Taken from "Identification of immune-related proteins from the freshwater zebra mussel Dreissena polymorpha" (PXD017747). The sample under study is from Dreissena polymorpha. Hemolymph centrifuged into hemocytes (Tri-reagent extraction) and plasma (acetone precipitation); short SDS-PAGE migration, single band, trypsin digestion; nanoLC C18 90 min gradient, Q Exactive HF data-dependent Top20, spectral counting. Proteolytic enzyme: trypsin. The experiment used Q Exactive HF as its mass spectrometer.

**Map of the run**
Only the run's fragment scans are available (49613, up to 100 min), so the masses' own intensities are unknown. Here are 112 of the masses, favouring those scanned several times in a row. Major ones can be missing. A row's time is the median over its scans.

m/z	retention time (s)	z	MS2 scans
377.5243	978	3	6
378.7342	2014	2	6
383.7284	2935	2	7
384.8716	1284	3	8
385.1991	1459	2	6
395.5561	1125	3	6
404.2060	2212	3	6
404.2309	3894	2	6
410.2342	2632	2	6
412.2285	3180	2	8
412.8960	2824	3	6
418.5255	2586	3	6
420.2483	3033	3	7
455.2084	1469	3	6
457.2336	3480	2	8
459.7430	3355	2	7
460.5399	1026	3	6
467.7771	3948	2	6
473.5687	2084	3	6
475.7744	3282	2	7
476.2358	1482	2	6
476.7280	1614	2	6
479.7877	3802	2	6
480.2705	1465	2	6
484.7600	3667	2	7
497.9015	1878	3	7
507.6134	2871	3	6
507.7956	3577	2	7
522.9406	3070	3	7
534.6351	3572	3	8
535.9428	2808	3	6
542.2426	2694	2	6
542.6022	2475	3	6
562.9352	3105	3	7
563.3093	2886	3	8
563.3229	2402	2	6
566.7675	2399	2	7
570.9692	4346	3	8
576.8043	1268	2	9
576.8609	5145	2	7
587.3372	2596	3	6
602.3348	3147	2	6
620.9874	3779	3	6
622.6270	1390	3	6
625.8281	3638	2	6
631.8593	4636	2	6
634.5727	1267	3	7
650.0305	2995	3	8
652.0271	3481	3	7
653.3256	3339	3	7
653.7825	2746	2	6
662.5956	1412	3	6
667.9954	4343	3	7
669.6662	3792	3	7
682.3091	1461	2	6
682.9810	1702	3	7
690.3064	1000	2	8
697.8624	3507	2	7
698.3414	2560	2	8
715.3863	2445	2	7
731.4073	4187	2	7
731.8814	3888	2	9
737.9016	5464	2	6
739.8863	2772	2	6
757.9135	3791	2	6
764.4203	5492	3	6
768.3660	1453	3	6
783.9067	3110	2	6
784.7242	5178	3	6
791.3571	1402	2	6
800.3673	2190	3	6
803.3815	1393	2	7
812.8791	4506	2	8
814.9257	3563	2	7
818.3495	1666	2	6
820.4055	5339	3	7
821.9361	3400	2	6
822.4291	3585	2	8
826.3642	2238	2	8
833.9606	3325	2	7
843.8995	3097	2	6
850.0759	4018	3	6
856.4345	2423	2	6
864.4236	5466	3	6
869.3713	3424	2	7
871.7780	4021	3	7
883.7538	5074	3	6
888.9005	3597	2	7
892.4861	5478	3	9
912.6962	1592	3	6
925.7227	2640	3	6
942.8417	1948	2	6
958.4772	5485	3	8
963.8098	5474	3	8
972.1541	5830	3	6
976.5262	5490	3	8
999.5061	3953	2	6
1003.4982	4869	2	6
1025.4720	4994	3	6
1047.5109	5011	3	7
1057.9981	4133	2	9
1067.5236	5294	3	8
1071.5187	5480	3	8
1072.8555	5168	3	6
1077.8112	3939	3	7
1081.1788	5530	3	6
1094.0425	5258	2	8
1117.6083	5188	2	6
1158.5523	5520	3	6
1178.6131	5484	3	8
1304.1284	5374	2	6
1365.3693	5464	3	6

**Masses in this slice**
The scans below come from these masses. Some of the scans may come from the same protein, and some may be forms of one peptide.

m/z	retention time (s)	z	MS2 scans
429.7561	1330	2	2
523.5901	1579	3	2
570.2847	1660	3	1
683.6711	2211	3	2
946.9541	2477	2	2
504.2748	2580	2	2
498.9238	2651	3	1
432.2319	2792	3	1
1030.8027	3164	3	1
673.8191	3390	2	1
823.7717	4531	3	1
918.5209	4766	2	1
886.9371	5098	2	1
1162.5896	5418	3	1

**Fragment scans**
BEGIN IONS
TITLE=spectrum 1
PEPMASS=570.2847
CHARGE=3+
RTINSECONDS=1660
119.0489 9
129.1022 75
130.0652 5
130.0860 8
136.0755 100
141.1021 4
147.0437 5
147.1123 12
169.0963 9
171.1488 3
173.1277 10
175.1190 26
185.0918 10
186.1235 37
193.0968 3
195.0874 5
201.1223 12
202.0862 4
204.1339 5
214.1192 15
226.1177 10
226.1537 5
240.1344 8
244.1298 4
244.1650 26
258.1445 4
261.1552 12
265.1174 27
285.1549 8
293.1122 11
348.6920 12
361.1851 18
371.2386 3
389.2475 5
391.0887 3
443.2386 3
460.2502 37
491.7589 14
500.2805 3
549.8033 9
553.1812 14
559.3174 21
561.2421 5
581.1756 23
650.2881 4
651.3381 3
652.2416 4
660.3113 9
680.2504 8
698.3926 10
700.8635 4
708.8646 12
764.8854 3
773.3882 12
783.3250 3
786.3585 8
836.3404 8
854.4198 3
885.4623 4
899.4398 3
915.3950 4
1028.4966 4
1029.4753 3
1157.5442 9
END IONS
Shortlist:
1. YEEEREIEIEKNK (0.95)
Protein: FERM domain-containing protein (DPMN_055454, A0A9D4CQT9)
Fragment matches:
  147.11 y(1)
  261.16 y(2)
  389.25 y(3)
  708.86 y(11) 2+
  773.39 y(12) 2+
  293.11 b(2)
  836.34 b(6)
  129.10 y(1)-H2O
  130.09 y(1)-NH3
  244.13 y(2)-NH3
  371.24 y(3)-H2O
  500.28 y(4)-H2O
  265.12 a(2)
  136.08 immonium Y

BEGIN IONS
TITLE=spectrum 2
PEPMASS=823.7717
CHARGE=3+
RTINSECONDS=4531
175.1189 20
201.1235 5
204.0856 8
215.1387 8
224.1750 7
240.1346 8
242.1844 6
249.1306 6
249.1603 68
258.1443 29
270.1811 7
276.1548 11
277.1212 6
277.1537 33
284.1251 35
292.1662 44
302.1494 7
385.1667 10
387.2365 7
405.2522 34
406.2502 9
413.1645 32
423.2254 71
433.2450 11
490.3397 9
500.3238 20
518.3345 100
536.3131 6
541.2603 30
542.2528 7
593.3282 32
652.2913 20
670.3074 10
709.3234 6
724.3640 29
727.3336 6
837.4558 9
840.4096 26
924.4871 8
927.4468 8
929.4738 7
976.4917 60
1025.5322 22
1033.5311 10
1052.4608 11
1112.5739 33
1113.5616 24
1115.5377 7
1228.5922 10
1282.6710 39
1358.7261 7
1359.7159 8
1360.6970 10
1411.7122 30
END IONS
Shortlist:
1. IYKIPADEKEGLSTSLMGIFEK (0.99)
Protein: Rab GDP dissociation inhibitor (DPMN_121140, A0A9D4GSZ6)
Fragment matches:
  276.15 y(2)
  423.23 y(3)
  536.31 y(4)
  593.33 y(5)
  724.36 y(6)
  837.46 y(7)
  924.49 y(8)
  1025.53 y(9)
  1112.57 y(10)
  1282.67 y(12)
  1411.71 y(13)
  976.49 y(18) 2+
  277.15 b(2)
  405.25 b(3)
  518.33 b(4)
  258.14 y(2)-H2O
  387.24 b(3)-H2O
  500.32 b(4)-H2O
  249.16 a(2)
  490.34 a(4)
  201.12 internal-LS
  242.18 internal-KI
  277.12 internal-FE
  284.13 internal-PAD
  292.17 internal-YK
  413.16 internal-PADE
  541.26 internal-PADEK
  670.31 internal-PADEKE

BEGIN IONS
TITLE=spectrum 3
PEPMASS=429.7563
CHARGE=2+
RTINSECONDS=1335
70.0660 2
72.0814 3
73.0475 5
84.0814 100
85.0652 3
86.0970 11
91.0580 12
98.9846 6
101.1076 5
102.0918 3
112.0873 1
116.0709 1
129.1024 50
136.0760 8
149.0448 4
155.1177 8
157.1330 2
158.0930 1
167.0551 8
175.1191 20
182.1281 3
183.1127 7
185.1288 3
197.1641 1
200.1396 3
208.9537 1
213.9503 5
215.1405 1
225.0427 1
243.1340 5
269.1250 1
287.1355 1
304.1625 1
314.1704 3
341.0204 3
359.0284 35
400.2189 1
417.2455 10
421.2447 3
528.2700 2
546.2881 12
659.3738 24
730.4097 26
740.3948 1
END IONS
Shortlist:
1. KALELER (0.99)
Protein: FERM domain-containing protein (DPMN_055454, A0A9D4CQT9)
Fragment matches:
  175.12 y(1)
  304.16 y(2)
  417.25 y(3)
  546.29 y(4)
  659.37 y(5)
  730.41 y(6)
  200.14 b(2)
  158.09 y(1)-NH3
  287.14 y(2)-NH3
  400.22 y(3)-NH3
  182.13 b(2)-H2O
  183.11 b(2)-NH3
  101.11 a(1)
  421.24 parent-NH3 2+
  314.17 internal-ALE
  84.08 immonium K-NH3
  86.10 immonium L/I
  112.09 immonium R-NH3

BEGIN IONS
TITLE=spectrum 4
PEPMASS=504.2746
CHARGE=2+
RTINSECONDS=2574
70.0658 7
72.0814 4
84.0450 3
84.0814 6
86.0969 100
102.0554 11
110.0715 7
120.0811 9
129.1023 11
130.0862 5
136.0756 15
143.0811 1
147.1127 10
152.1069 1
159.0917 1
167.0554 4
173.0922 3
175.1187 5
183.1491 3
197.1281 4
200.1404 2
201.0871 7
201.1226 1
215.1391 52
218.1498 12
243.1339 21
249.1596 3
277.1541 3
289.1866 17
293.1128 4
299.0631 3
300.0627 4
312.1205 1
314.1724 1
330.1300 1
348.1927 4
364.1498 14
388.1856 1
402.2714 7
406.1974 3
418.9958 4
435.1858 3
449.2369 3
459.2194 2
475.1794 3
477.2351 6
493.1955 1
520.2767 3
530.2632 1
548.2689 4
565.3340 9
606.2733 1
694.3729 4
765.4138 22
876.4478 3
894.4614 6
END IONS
Shortlist:
1. LEAEYLAAK (0.99)
Protein: FERM domain-containing protein (DPMN_055454, A0A9D4CQT9)
Fragment matches:
  147.11 y(1)
  218.15 y(2)
  289.19 y(3)
  402.27 y(4)
  565.33 y(5)
  694.37 y(6)
  765.41 y(7)
  894.46 y(8)
  243.13 b(2)
  314.17 b(3)
  606.27 b(5)
  129.10 y(1)-H2O
  130.09 y(1)-NH3
  200.14 y(2)-H2O
  201.12 y(2)-NH3
  876.45 y(8)-H2O
  215.14 a(2)
  143.08 internal-AA
  173.09 internal-EA-CO
  201.09 internal-EA
  249.16 internal-YL-CO
  277.15 internal-YL
  293.11 internal-EY
  312.12 internal-EAE-H2O
  330.13 internal-EAE
  348.19 internal-YLA
  364.15 internal-AEY
  388.19 internal-EYL-H2O
  406.20 internal-EYL
  477.24 internal-AEYL
  493.20 internal-EAEY
  84.05 immonium E-H2O
  84.08 immonium K-NH3
  86.10 immonium L/I
  102.06 immonium E
  136.08 immonium Y

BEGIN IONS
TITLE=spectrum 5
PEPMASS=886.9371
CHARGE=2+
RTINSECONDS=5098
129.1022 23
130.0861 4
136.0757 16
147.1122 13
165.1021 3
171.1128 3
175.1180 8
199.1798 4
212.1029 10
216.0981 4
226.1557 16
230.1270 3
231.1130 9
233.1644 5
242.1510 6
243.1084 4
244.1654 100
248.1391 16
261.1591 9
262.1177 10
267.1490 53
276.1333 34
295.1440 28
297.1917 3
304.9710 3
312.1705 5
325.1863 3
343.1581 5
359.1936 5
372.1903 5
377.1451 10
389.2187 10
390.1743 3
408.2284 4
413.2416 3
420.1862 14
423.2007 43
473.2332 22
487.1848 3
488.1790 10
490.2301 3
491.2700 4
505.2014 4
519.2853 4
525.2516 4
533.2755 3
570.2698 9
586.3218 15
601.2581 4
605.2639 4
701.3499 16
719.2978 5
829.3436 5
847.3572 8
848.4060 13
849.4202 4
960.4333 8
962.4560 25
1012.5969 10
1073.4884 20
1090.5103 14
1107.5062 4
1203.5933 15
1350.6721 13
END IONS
Shortlist:
1. FFQFLQNFDINDPK (0.99)
Protein: Rab GDP dissociation inhibitor (DPMN_121140, A0A9D4GSZ6)
Fragment matches:
  147.11 y(1)
  244.17 y(2)
  359.19 y(3)
  473.23 y(4)
  586.32 y(5)
  701.35 y(6)
  848.41 y(7)
  962.46 y(8)
  1090.51 y(9)
  1203.59 y(10)
  1350.67 y(11)
  295.14 b(2)
  423.20 b(3)
  570.27 b(4)
  129.10 y(1)-H2O
  130.09 y(1)-NH3
  226.16 y(2)-H2O
  1073.49 y(9)-NH3
  267.15 a(2)
  233.16 internal-FL-CO
  242.15 internal-LQ
  243.11 internal-QN
  248.14 internal-FQ-CO
  261.16 internal-FL
  262.12 internal-NF
  276.13 internal-FQ
  343.16 internal-DIN
  377.15 internal-NFD
  389.22 internal-QFL
  390.17 internal-QNF
  490.23 internal-NFDI
  505.20 internal-QNFD

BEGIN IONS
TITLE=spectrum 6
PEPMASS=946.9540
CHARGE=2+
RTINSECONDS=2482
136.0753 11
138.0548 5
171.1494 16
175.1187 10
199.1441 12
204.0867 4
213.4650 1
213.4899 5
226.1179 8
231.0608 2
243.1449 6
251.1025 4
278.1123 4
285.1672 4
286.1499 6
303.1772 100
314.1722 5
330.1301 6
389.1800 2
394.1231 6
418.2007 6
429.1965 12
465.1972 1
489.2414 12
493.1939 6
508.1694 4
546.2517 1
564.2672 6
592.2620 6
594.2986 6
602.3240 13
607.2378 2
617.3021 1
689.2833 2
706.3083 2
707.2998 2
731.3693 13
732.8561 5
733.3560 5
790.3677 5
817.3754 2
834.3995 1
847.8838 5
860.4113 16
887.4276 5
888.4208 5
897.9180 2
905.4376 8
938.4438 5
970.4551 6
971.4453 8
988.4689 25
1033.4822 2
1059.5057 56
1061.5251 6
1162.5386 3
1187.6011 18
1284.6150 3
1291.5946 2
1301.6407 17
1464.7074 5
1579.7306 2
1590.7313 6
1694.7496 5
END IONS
Shortlist:
1. VVDDYNKAQEEIADQR (0.99)
Protein: FERM domain-containing protein (DPMN_055454, A0A9D4CQT9)
Fragment matches:
  175.12 y(1)
  303.18 y(2)
  418.20 y(3)
  489.24 y(4)
  602.32 y(5)
  731.37 y(6)
  860.41 y(7)
  988.47 y(8)
  1059.51 y(9)
  1187.60 y(10)
  594.30 y(10) 2+
  1301.64 y(11)
  1464.71 y(12)
  732.86 y(12) 2+
  1579.73 y(13)
  790.37 y(13) 2+
  1694.75 y(14)
  847.88 y(14) 2+
  199.14 b(2)
  314.17 b(3)
  429.20 b(4)
  592.26 b(5)
  706.31 b(6)
  834.40 b(7)
  905.44 b(8)
  1033.48 b(9)
  1162.54 b(10)
  1291.59 b(11)
  1590.73 b(14)
  285.17 y(2)-H2O
  286.15 y(2)-NH3
  970.46 y(8)-H2O
  971.45 y(8)-NH3
  1284.62 y(11)-NH3
  689.28 b(6)-NH3
  817.38 b(7)-NH3
  887.43 b(8)-H2O
  888.42 b(8)-NH3
  171.15 a(2)
  564.27 a(5)
  938.44 parent-NH3 2+
  231.06 internal-DD
  243.14 internal-NK
  278.11 internal-YN
  330.13 internal-VDD
  394.12 internal-DDY
  493.19 internal-VDDY
  508.17 internal-DDYN
  136.08 immonium Y
  733.36 y(12) 2+ M+1

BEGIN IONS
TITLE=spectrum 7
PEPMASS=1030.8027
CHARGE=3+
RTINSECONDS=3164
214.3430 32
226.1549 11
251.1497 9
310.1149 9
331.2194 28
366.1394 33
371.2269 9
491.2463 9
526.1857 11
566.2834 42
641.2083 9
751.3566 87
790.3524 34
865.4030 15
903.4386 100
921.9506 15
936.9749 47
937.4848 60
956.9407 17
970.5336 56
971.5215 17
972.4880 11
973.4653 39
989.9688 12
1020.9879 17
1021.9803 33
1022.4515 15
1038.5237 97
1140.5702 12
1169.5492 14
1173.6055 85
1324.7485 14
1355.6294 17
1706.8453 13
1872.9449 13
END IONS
Shortlist: no peptide assigned

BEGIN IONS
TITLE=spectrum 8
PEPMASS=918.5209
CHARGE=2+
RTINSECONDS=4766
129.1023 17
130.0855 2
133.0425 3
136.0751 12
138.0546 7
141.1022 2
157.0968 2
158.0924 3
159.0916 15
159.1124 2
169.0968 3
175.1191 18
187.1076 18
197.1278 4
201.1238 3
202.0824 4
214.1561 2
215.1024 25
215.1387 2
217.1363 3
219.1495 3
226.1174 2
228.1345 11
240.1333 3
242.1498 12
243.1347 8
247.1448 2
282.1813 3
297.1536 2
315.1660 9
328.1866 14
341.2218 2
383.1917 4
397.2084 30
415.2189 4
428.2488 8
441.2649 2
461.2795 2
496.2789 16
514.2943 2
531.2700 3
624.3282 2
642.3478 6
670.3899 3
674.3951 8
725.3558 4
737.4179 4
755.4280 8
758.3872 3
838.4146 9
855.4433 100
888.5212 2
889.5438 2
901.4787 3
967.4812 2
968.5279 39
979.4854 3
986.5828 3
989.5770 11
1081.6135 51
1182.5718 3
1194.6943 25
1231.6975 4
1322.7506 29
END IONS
Shortlist:
1. DVLSVQIIIPQNQVNR (0.99)
Protein: Rab GDP dissociation inhibitor (DPMN_121140, A0A9D4GSZ6)
Fragment matches:
  175.12 y(1)
  758.39 y(6)
  855.44 y(7)
  968.53 y(8)
  1081.61 y(9)
  1194.69 y(10)
  1322.75 y(11)
  215.10 b(2)
  328.19 b(3)
  415.22 b(4)
  642.35 b(6)
  755.43 b(7)
  158.09 y(1)-NH3
  838.41 y(7)-NH3
  397.21 b(4)-H2O
  496.28 b(5)-H2O
  737.42 b(7)-H2O
  187.11 a(2)
  201.12 internal-LS
  214.16 internal-QI-CO
  226.12 internal-PQ
  228.13 internal-VQ
  242.15 internal-QI
  297.15 internal-SVQ-H2O
  315.17 internal-SVQ
  428.25 internal-LSVQ

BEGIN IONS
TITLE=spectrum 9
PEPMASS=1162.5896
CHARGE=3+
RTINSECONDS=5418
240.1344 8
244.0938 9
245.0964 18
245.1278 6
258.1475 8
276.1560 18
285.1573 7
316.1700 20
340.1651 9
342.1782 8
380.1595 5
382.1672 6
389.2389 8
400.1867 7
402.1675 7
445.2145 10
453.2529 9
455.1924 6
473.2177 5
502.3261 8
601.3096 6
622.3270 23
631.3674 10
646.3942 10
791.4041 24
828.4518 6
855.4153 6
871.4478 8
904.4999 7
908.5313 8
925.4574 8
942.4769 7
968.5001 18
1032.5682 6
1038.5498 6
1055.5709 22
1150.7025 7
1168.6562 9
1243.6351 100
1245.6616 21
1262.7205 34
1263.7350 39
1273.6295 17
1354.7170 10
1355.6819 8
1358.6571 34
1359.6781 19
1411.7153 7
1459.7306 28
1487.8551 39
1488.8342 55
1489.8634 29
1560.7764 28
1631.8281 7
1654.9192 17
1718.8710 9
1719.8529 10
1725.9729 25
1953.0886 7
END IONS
Shortlist:
1. LAMLEGVNNLIQGVDQASATTDPNQLC(+57.02)ELIEK as its M+1 isotope (0.85)
Protein: TROVE domain-containing protein (DPMN_100593, A0A9D4LG75)
Fragment matches:
  276.16 y(2)
  389.24 y(3)
  502.33 y(4)
  631.37 y(5)
  791.40 y(6)
  904.50 y(7)
  1243.64 y(10)
  622.33 y(10) 2+
  1358.66 y(11)
  1459.73 y(12)
  1560.78 y(13)
  1631.83 y(14)
  316.17 b(3)
  942.48 b(9)
  1055.57 b(10)
  1168.66 b(11)
  258.15 y(2)-H2O
  925.46 b(9)-NH3
  1038.55 b(10)-NH3
  285.16 internal-QGV
  340.17 internal-PNQ
  342.18 internal-NNL
  400.19 internal-EGVN
  402.17 internal-DQAS
  445.21 internal-AMLE
  455.19 internal-DPNQ

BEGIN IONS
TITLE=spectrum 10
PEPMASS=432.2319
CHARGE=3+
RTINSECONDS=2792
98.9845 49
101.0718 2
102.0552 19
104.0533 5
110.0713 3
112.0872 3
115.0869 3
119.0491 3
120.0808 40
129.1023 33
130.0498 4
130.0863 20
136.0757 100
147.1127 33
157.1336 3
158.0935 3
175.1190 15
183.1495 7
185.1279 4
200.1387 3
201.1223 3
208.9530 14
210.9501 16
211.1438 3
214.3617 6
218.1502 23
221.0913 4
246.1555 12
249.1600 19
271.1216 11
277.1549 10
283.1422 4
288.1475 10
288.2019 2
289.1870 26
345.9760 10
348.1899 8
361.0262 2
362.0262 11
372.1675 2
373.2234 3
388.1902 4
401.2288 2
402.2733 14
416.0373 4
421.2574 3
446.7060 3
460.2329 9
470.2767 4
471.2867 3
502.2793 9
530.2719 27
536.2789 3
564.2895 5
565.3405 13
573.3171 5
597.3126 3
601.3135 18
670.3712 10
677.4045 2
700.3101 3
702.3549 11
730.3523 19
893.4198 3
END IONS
Compared with scan 4, this peptide measures about 287.14 Da heavier. Recurring here: scan 4's y(1), y(2), y(3), y(4) and y(5). Moved by the same mass: that scan's b(2) to 530.27 (b(4) here), b(3) to 601.31 (b(5) here), b(5) to 893.42 (b(7) here).
Shortlist:
1. MRLEAEYLAAK (0.99)
Protein: FERM domain-containing protein (DPMN_055454, A0A9D4CQT9)
Fragment matches:
  147.11 y(1)
  218.15 y(2)
  289.19 y(3)
  402.27 y(4)
  565.34 y(5)
  288.15 b(2)
  401.23 b(3)
  201.12 b(3) 2+
  530.27 b(4)
  601.31 b(5)
  730.35 b(6)
  893.42 b(7)
  129.10 y(1)-H2O
  130.09 y(1)-NH3
  200.14 y(2)-H2O
  573.32 y(10)-H2O 2+
  271.12 b(2)-NH3
  502.28 a(4)
  157.13 internal-LA-CO
  185.13 internal-LA
  249.16 internal-YL-CO
  277.15 internal-YL
  348.19 internal-YLA
  102.06 immonium E
  104.05 immonium M
  112.09 immonium R-NH3
  136.08 immonium Y

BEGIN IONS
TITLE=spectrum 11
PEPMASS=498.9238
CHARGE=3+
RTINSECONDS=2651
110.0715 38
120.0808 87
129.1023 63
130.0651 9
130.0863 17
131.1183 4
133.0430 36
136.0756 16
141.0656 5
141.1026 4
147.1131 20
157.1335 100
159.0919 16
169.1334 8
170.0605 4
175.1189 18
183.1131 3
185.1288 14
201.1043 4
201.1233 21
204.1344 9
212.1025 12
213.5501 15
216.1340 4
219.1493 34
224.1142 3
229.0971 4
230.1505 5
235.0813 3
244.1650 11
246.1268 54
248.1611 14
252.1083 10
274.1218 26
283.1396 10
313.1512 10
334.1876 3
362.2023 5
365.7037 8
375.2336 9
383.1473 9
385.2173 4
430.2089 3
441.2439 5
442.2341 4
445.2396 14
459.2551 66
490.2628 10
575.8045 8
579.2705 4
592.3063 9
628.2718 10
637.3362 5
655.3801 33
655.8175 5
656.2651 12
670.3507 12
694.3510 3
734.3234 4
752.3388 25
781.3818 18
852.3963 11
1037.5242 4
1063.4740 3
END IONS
Shortlist:
1. AIC(+57.02)IMNHPVPNTK (0.99)
Protein: Rab GDP dissociation inhibitor (DPMN_121140, A0A9D4GSZ6)
Fragment matches:
  147.11 y(1)
  248.16 y(2)
  362.20 y(3)
  459.26 y(4)
  655.38 y(6)
  1037.52 y(9)
  575.80 y(10) 2+
  655.82 y(11) 2+
  185.13 b(2)
  129.10 y(1)-H2O
  130.09 y(1)-NH3
  230.15 y(2)-H2O
  441.24 y(4)-H2O
  442.23 y(4)-NH3
  157.13 a(2)
  313.15 internal-PNT
  334.19 internal-HPV
  383.15 internal-MNH
  110.07 immonium H
  133.04 immonium C(cam)

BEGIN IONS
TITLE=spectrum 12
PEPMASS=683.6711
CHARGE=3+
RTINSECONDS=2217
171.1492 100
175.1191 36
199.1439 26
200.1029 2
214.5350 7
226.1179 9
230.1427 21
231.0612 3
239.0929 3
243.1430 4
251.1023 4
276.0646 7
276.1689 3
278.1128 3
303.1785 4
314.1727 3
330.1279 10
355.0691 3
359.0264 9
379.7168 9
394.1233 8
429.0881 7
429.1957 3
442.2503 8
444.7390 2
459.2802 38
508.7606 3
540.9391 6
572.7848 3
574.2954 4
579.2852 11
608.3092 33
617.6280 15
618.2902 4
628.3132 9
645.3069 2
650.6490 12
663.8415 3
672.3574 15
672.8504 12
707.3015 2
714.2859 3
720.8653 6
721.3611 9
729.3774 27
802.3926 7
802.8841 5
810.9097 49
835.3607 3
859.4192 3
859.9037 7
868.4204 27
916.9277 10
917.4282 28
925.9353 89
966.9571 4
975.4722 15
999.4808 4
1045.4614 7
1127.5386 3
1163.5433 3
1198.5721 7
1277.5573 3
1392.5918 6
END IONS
Compared with scan 6, the neutral mass is about 156.10 Da heavier. The peaks in common include scan 6's b(2), b(3), b(4) and y(1). Moved by the same mass, divided by the ion's charge: scan 6's y(2) to 459.28 (y(3) here), y(10) 2+ to 672.36 (y(11) 2+ here), y(12) 2+ to 810.91 (y(13) 2+ here), y(13) 2+ to 868.42 (y(14) 2+ here), y(14) 2+ to 925.94 (y(15) 2+ here).
Shortlist:
1. VVDDYNKAQEEIADQRR (0.99)
Protein: FERM domain-containing protein (DPMN_055454, A0A9D4CQT9)
Fragment matches:
  175.12 y(1)
  459.28 y(3)
  230.14 y(3) 2+
  379.72 y(6) 2+
  508.76 y(8) 2+
  572.78 y(9) 2+
  608.31 y(10) 2+
  672.36 y(11) 2+
  729.38 y(12) 2+
  810.91 y(13) 2+
  868.42 y(14) 2+
  579.29 y(14) 3+
  925.94 y(15) 2+
  617.63 y(15) 3+
  975.47 y(16) 2+
  650.65 y(16) 3+
  199.14 b(2)
  314.17 b(3)
  429.20 b(4)
  859.90 b(15) 2+
  442.25 y(3)-NH3
  628.31 y(5)-NH3
  999.48 y(8)-NH3
  1127.54 y(9)-NH3
  1198.57 y(10)-NH3
  663.84 y(11)-NH3 2+
  720.87 y(12)-NH3 2+
  802.39 y(13)-NH3 2+
  859.42 y(14)-H2O 2+
  916.93 y(15)-H2O 2+
  917.43 y(15)-NH3 2+
  966.96 y(16)-NH3 2+
  171.15 a(2)
  200.10 internal-AQ
  231.06 internal-DD
  243.14 internal-NK
  278.11 internal-YN
  330.13 internal-VDD
  394.12 internal-DDY
  721.36 y(12)-NH3 2+ M+1

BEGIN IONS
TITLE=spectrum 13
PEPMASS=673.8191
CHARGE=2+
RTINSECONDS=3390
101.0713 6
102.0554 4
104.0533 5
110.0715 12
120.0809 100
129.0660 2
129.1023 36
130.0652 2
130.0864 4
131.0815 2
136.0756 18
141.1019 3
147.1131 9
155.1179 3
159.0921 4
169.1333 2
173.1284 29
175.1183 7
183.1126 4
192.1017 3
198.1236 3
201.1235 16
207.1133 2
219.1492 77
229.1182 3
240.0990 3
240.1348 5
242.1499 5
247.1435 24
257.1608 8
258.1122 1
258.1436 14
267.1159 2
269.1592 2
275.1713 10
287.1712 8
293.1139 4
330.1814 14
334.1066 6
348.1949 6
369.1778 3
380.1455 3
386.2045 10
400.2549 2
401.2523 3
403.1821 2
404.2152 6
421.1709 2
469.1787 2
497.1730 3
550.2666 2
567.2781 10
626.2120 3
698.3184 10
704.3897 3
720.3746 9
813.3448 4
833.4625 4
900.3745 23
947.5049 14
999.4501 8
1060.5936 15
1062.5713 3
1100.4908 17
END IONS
Shortlist:
1. FVTVSDMYEQK (0.99)
Protein: Rab GDP dissociation inhibitor (DPMN_121140, A0A9D4GSZ6)
Fragment matches:
  147.11 y(1)
  275.17 y(2)
  404.22 y(3)
  567.28 y(4)
  698.32 y(5)
  813.34 y(6)
  900.37 y(7)
  999.45 y(8)
  1100.49 y(9)
  247.14 b(2)
  348.19 b(3)
  129.10 y(1)-H2O
  130.09 y(1)-NH3
  257.16 y(2)-H2O
  258.14 y(2)-NH3
  386.20 y(3)-H2O
  330.18 b(3)-H2O
  219.15 a(2)
  173.13 internal-VT-CO
  183.11 internal-VT-H2O
  201.12 internal-VT
  293.11 internal-YE
  334.11 internal-SDM
  403.18 internal-TVSD
  421.17 internal-YEQ
  497.17 internal-SDMY
  101.07 immonium Q
  102.06 immonium E
  104.05 immonium M
  120.08 immonium F
  136.08 immonium Y

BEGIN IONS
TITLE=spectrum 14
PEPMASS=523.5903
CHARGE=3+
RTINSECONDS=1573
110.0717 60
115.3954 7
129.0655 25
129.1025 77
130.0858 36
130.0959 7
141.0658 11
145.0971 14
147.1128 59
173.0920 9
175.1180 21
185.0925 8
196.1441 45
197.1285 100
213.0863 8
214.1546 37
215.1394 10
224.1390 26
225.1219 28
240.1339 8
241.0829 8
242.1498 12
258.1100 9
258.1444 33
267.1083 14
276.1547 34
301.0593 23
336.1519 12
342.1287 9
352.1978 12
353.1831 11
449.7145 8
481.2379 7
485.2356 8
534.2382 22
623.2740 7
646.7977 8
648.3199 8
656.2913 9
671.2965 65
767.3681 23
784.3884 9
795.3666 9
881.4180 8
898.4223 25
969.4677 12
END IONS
Shortlist:
1. QLQETANLHEEEK (0.99)
Protein: FERM domain-containing protein (DPMN_055454, A0A9D4CQT9)
Fragment matches:
  147.11 y(1)
  276.15 y(2)
  534.24 y(4)
  671.30 y(5)
  336.15 y(5) 2+
  784.39 y(6)
  898.42 y(7)
  449.71 y(7) 2+
  969.47 y(8)
  485.24 y(8) 2+
  242.15 b(2)
  129.10 y(1)-H2O
  130.09 y(1)-NH3
  258.14 y(2)-H2O
  224.14 b(2)-H2O
  225.12 b(2)-NH3
  352.20 b(3)-H2O
  353.18 b(3)-NH3
  481.24 b(4)-H2O
  767.37 b(7)-H2O
  214.15 a(2)
  145.10 internal-TA-CO
  173.09 internal-TA
  258.11 internal-QE
  267.11 internal-HE
  110.07 immonium H

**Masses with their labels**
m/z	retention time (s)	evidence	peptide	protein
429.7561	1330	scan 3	KALELER	FERM domain-containing protein (A0A9D4CQT9)
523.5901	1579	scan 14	QLQETANLHEEEK	FERM domain-containing protein (A0A9D4CQT9)
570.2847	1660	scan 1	YEEEREIEIEKNK	FERM domain-containing protein (A0A9D4CQT9)
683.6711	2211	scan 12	VVDDYNKAQEEIADQRR	FERM domain-containing protein (A0A9D4CQT9)
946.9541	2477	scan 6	VVDDYNKAQEEIADQR	FERM domain-containing protein (A0A9D4CQT9)
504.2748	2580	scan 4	LEAEYLAAK	FERM domain-containing protein (A0A9D4CQT9)
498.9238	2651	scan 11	AIC(+57.02)IMNHPVPNTK	Rab GDP dissociation inhibitor (A0A9D4GSZ6)
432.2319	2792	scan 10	MRLEAEYLAAK	FERM domain-containing protein (A0A9D4CQT9)
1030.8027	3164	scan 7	not assigned	-
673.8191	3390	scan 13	FVTVSDMYEQK	Rab GDP dissociation inhibitor (A0A9D4GSZ6)
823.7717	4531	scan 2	IYKIPADEKEGLSTSLMGIFEK	Rab GDP dissociation inhibitor (A0A9D4GSZ6)
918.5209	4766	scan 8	DVLSVQIIIPQNQVNR	Rab GDP dissociation inhibitor (A0A9D4GSZ6)
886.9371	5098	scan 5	FFQFLQNFDINDPK	Rab GDP dissociation inhibitor (A0A9D4GSZ6)
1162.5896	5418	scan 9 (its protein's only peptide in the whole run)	LAMLEGVNNLIQGVDQASATTDPNQLC(+57.02)ELIEK as its M+1 isotope	TROVE domain-containing protein (A0A9D4LG75) (rests on one peptide)

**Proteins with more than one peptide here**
- Scans 1, 3, 4, 6, 10, 12 and 14: 7 peptides of FERM domain-containing protein (DPMN_055454, A0A9D4CQT9). These scans cover residues 371-418 and 493-505 of its 566 residues.
- Scans 2, 5, 8, 11 and 13: 5 peptides of Rab GDP dissociation inhibitor (DPMN_121140, A0A9D4GSZ6). These scans cover residues 116-137, 143-156, 301-329 and 381-391 of its 443 residues.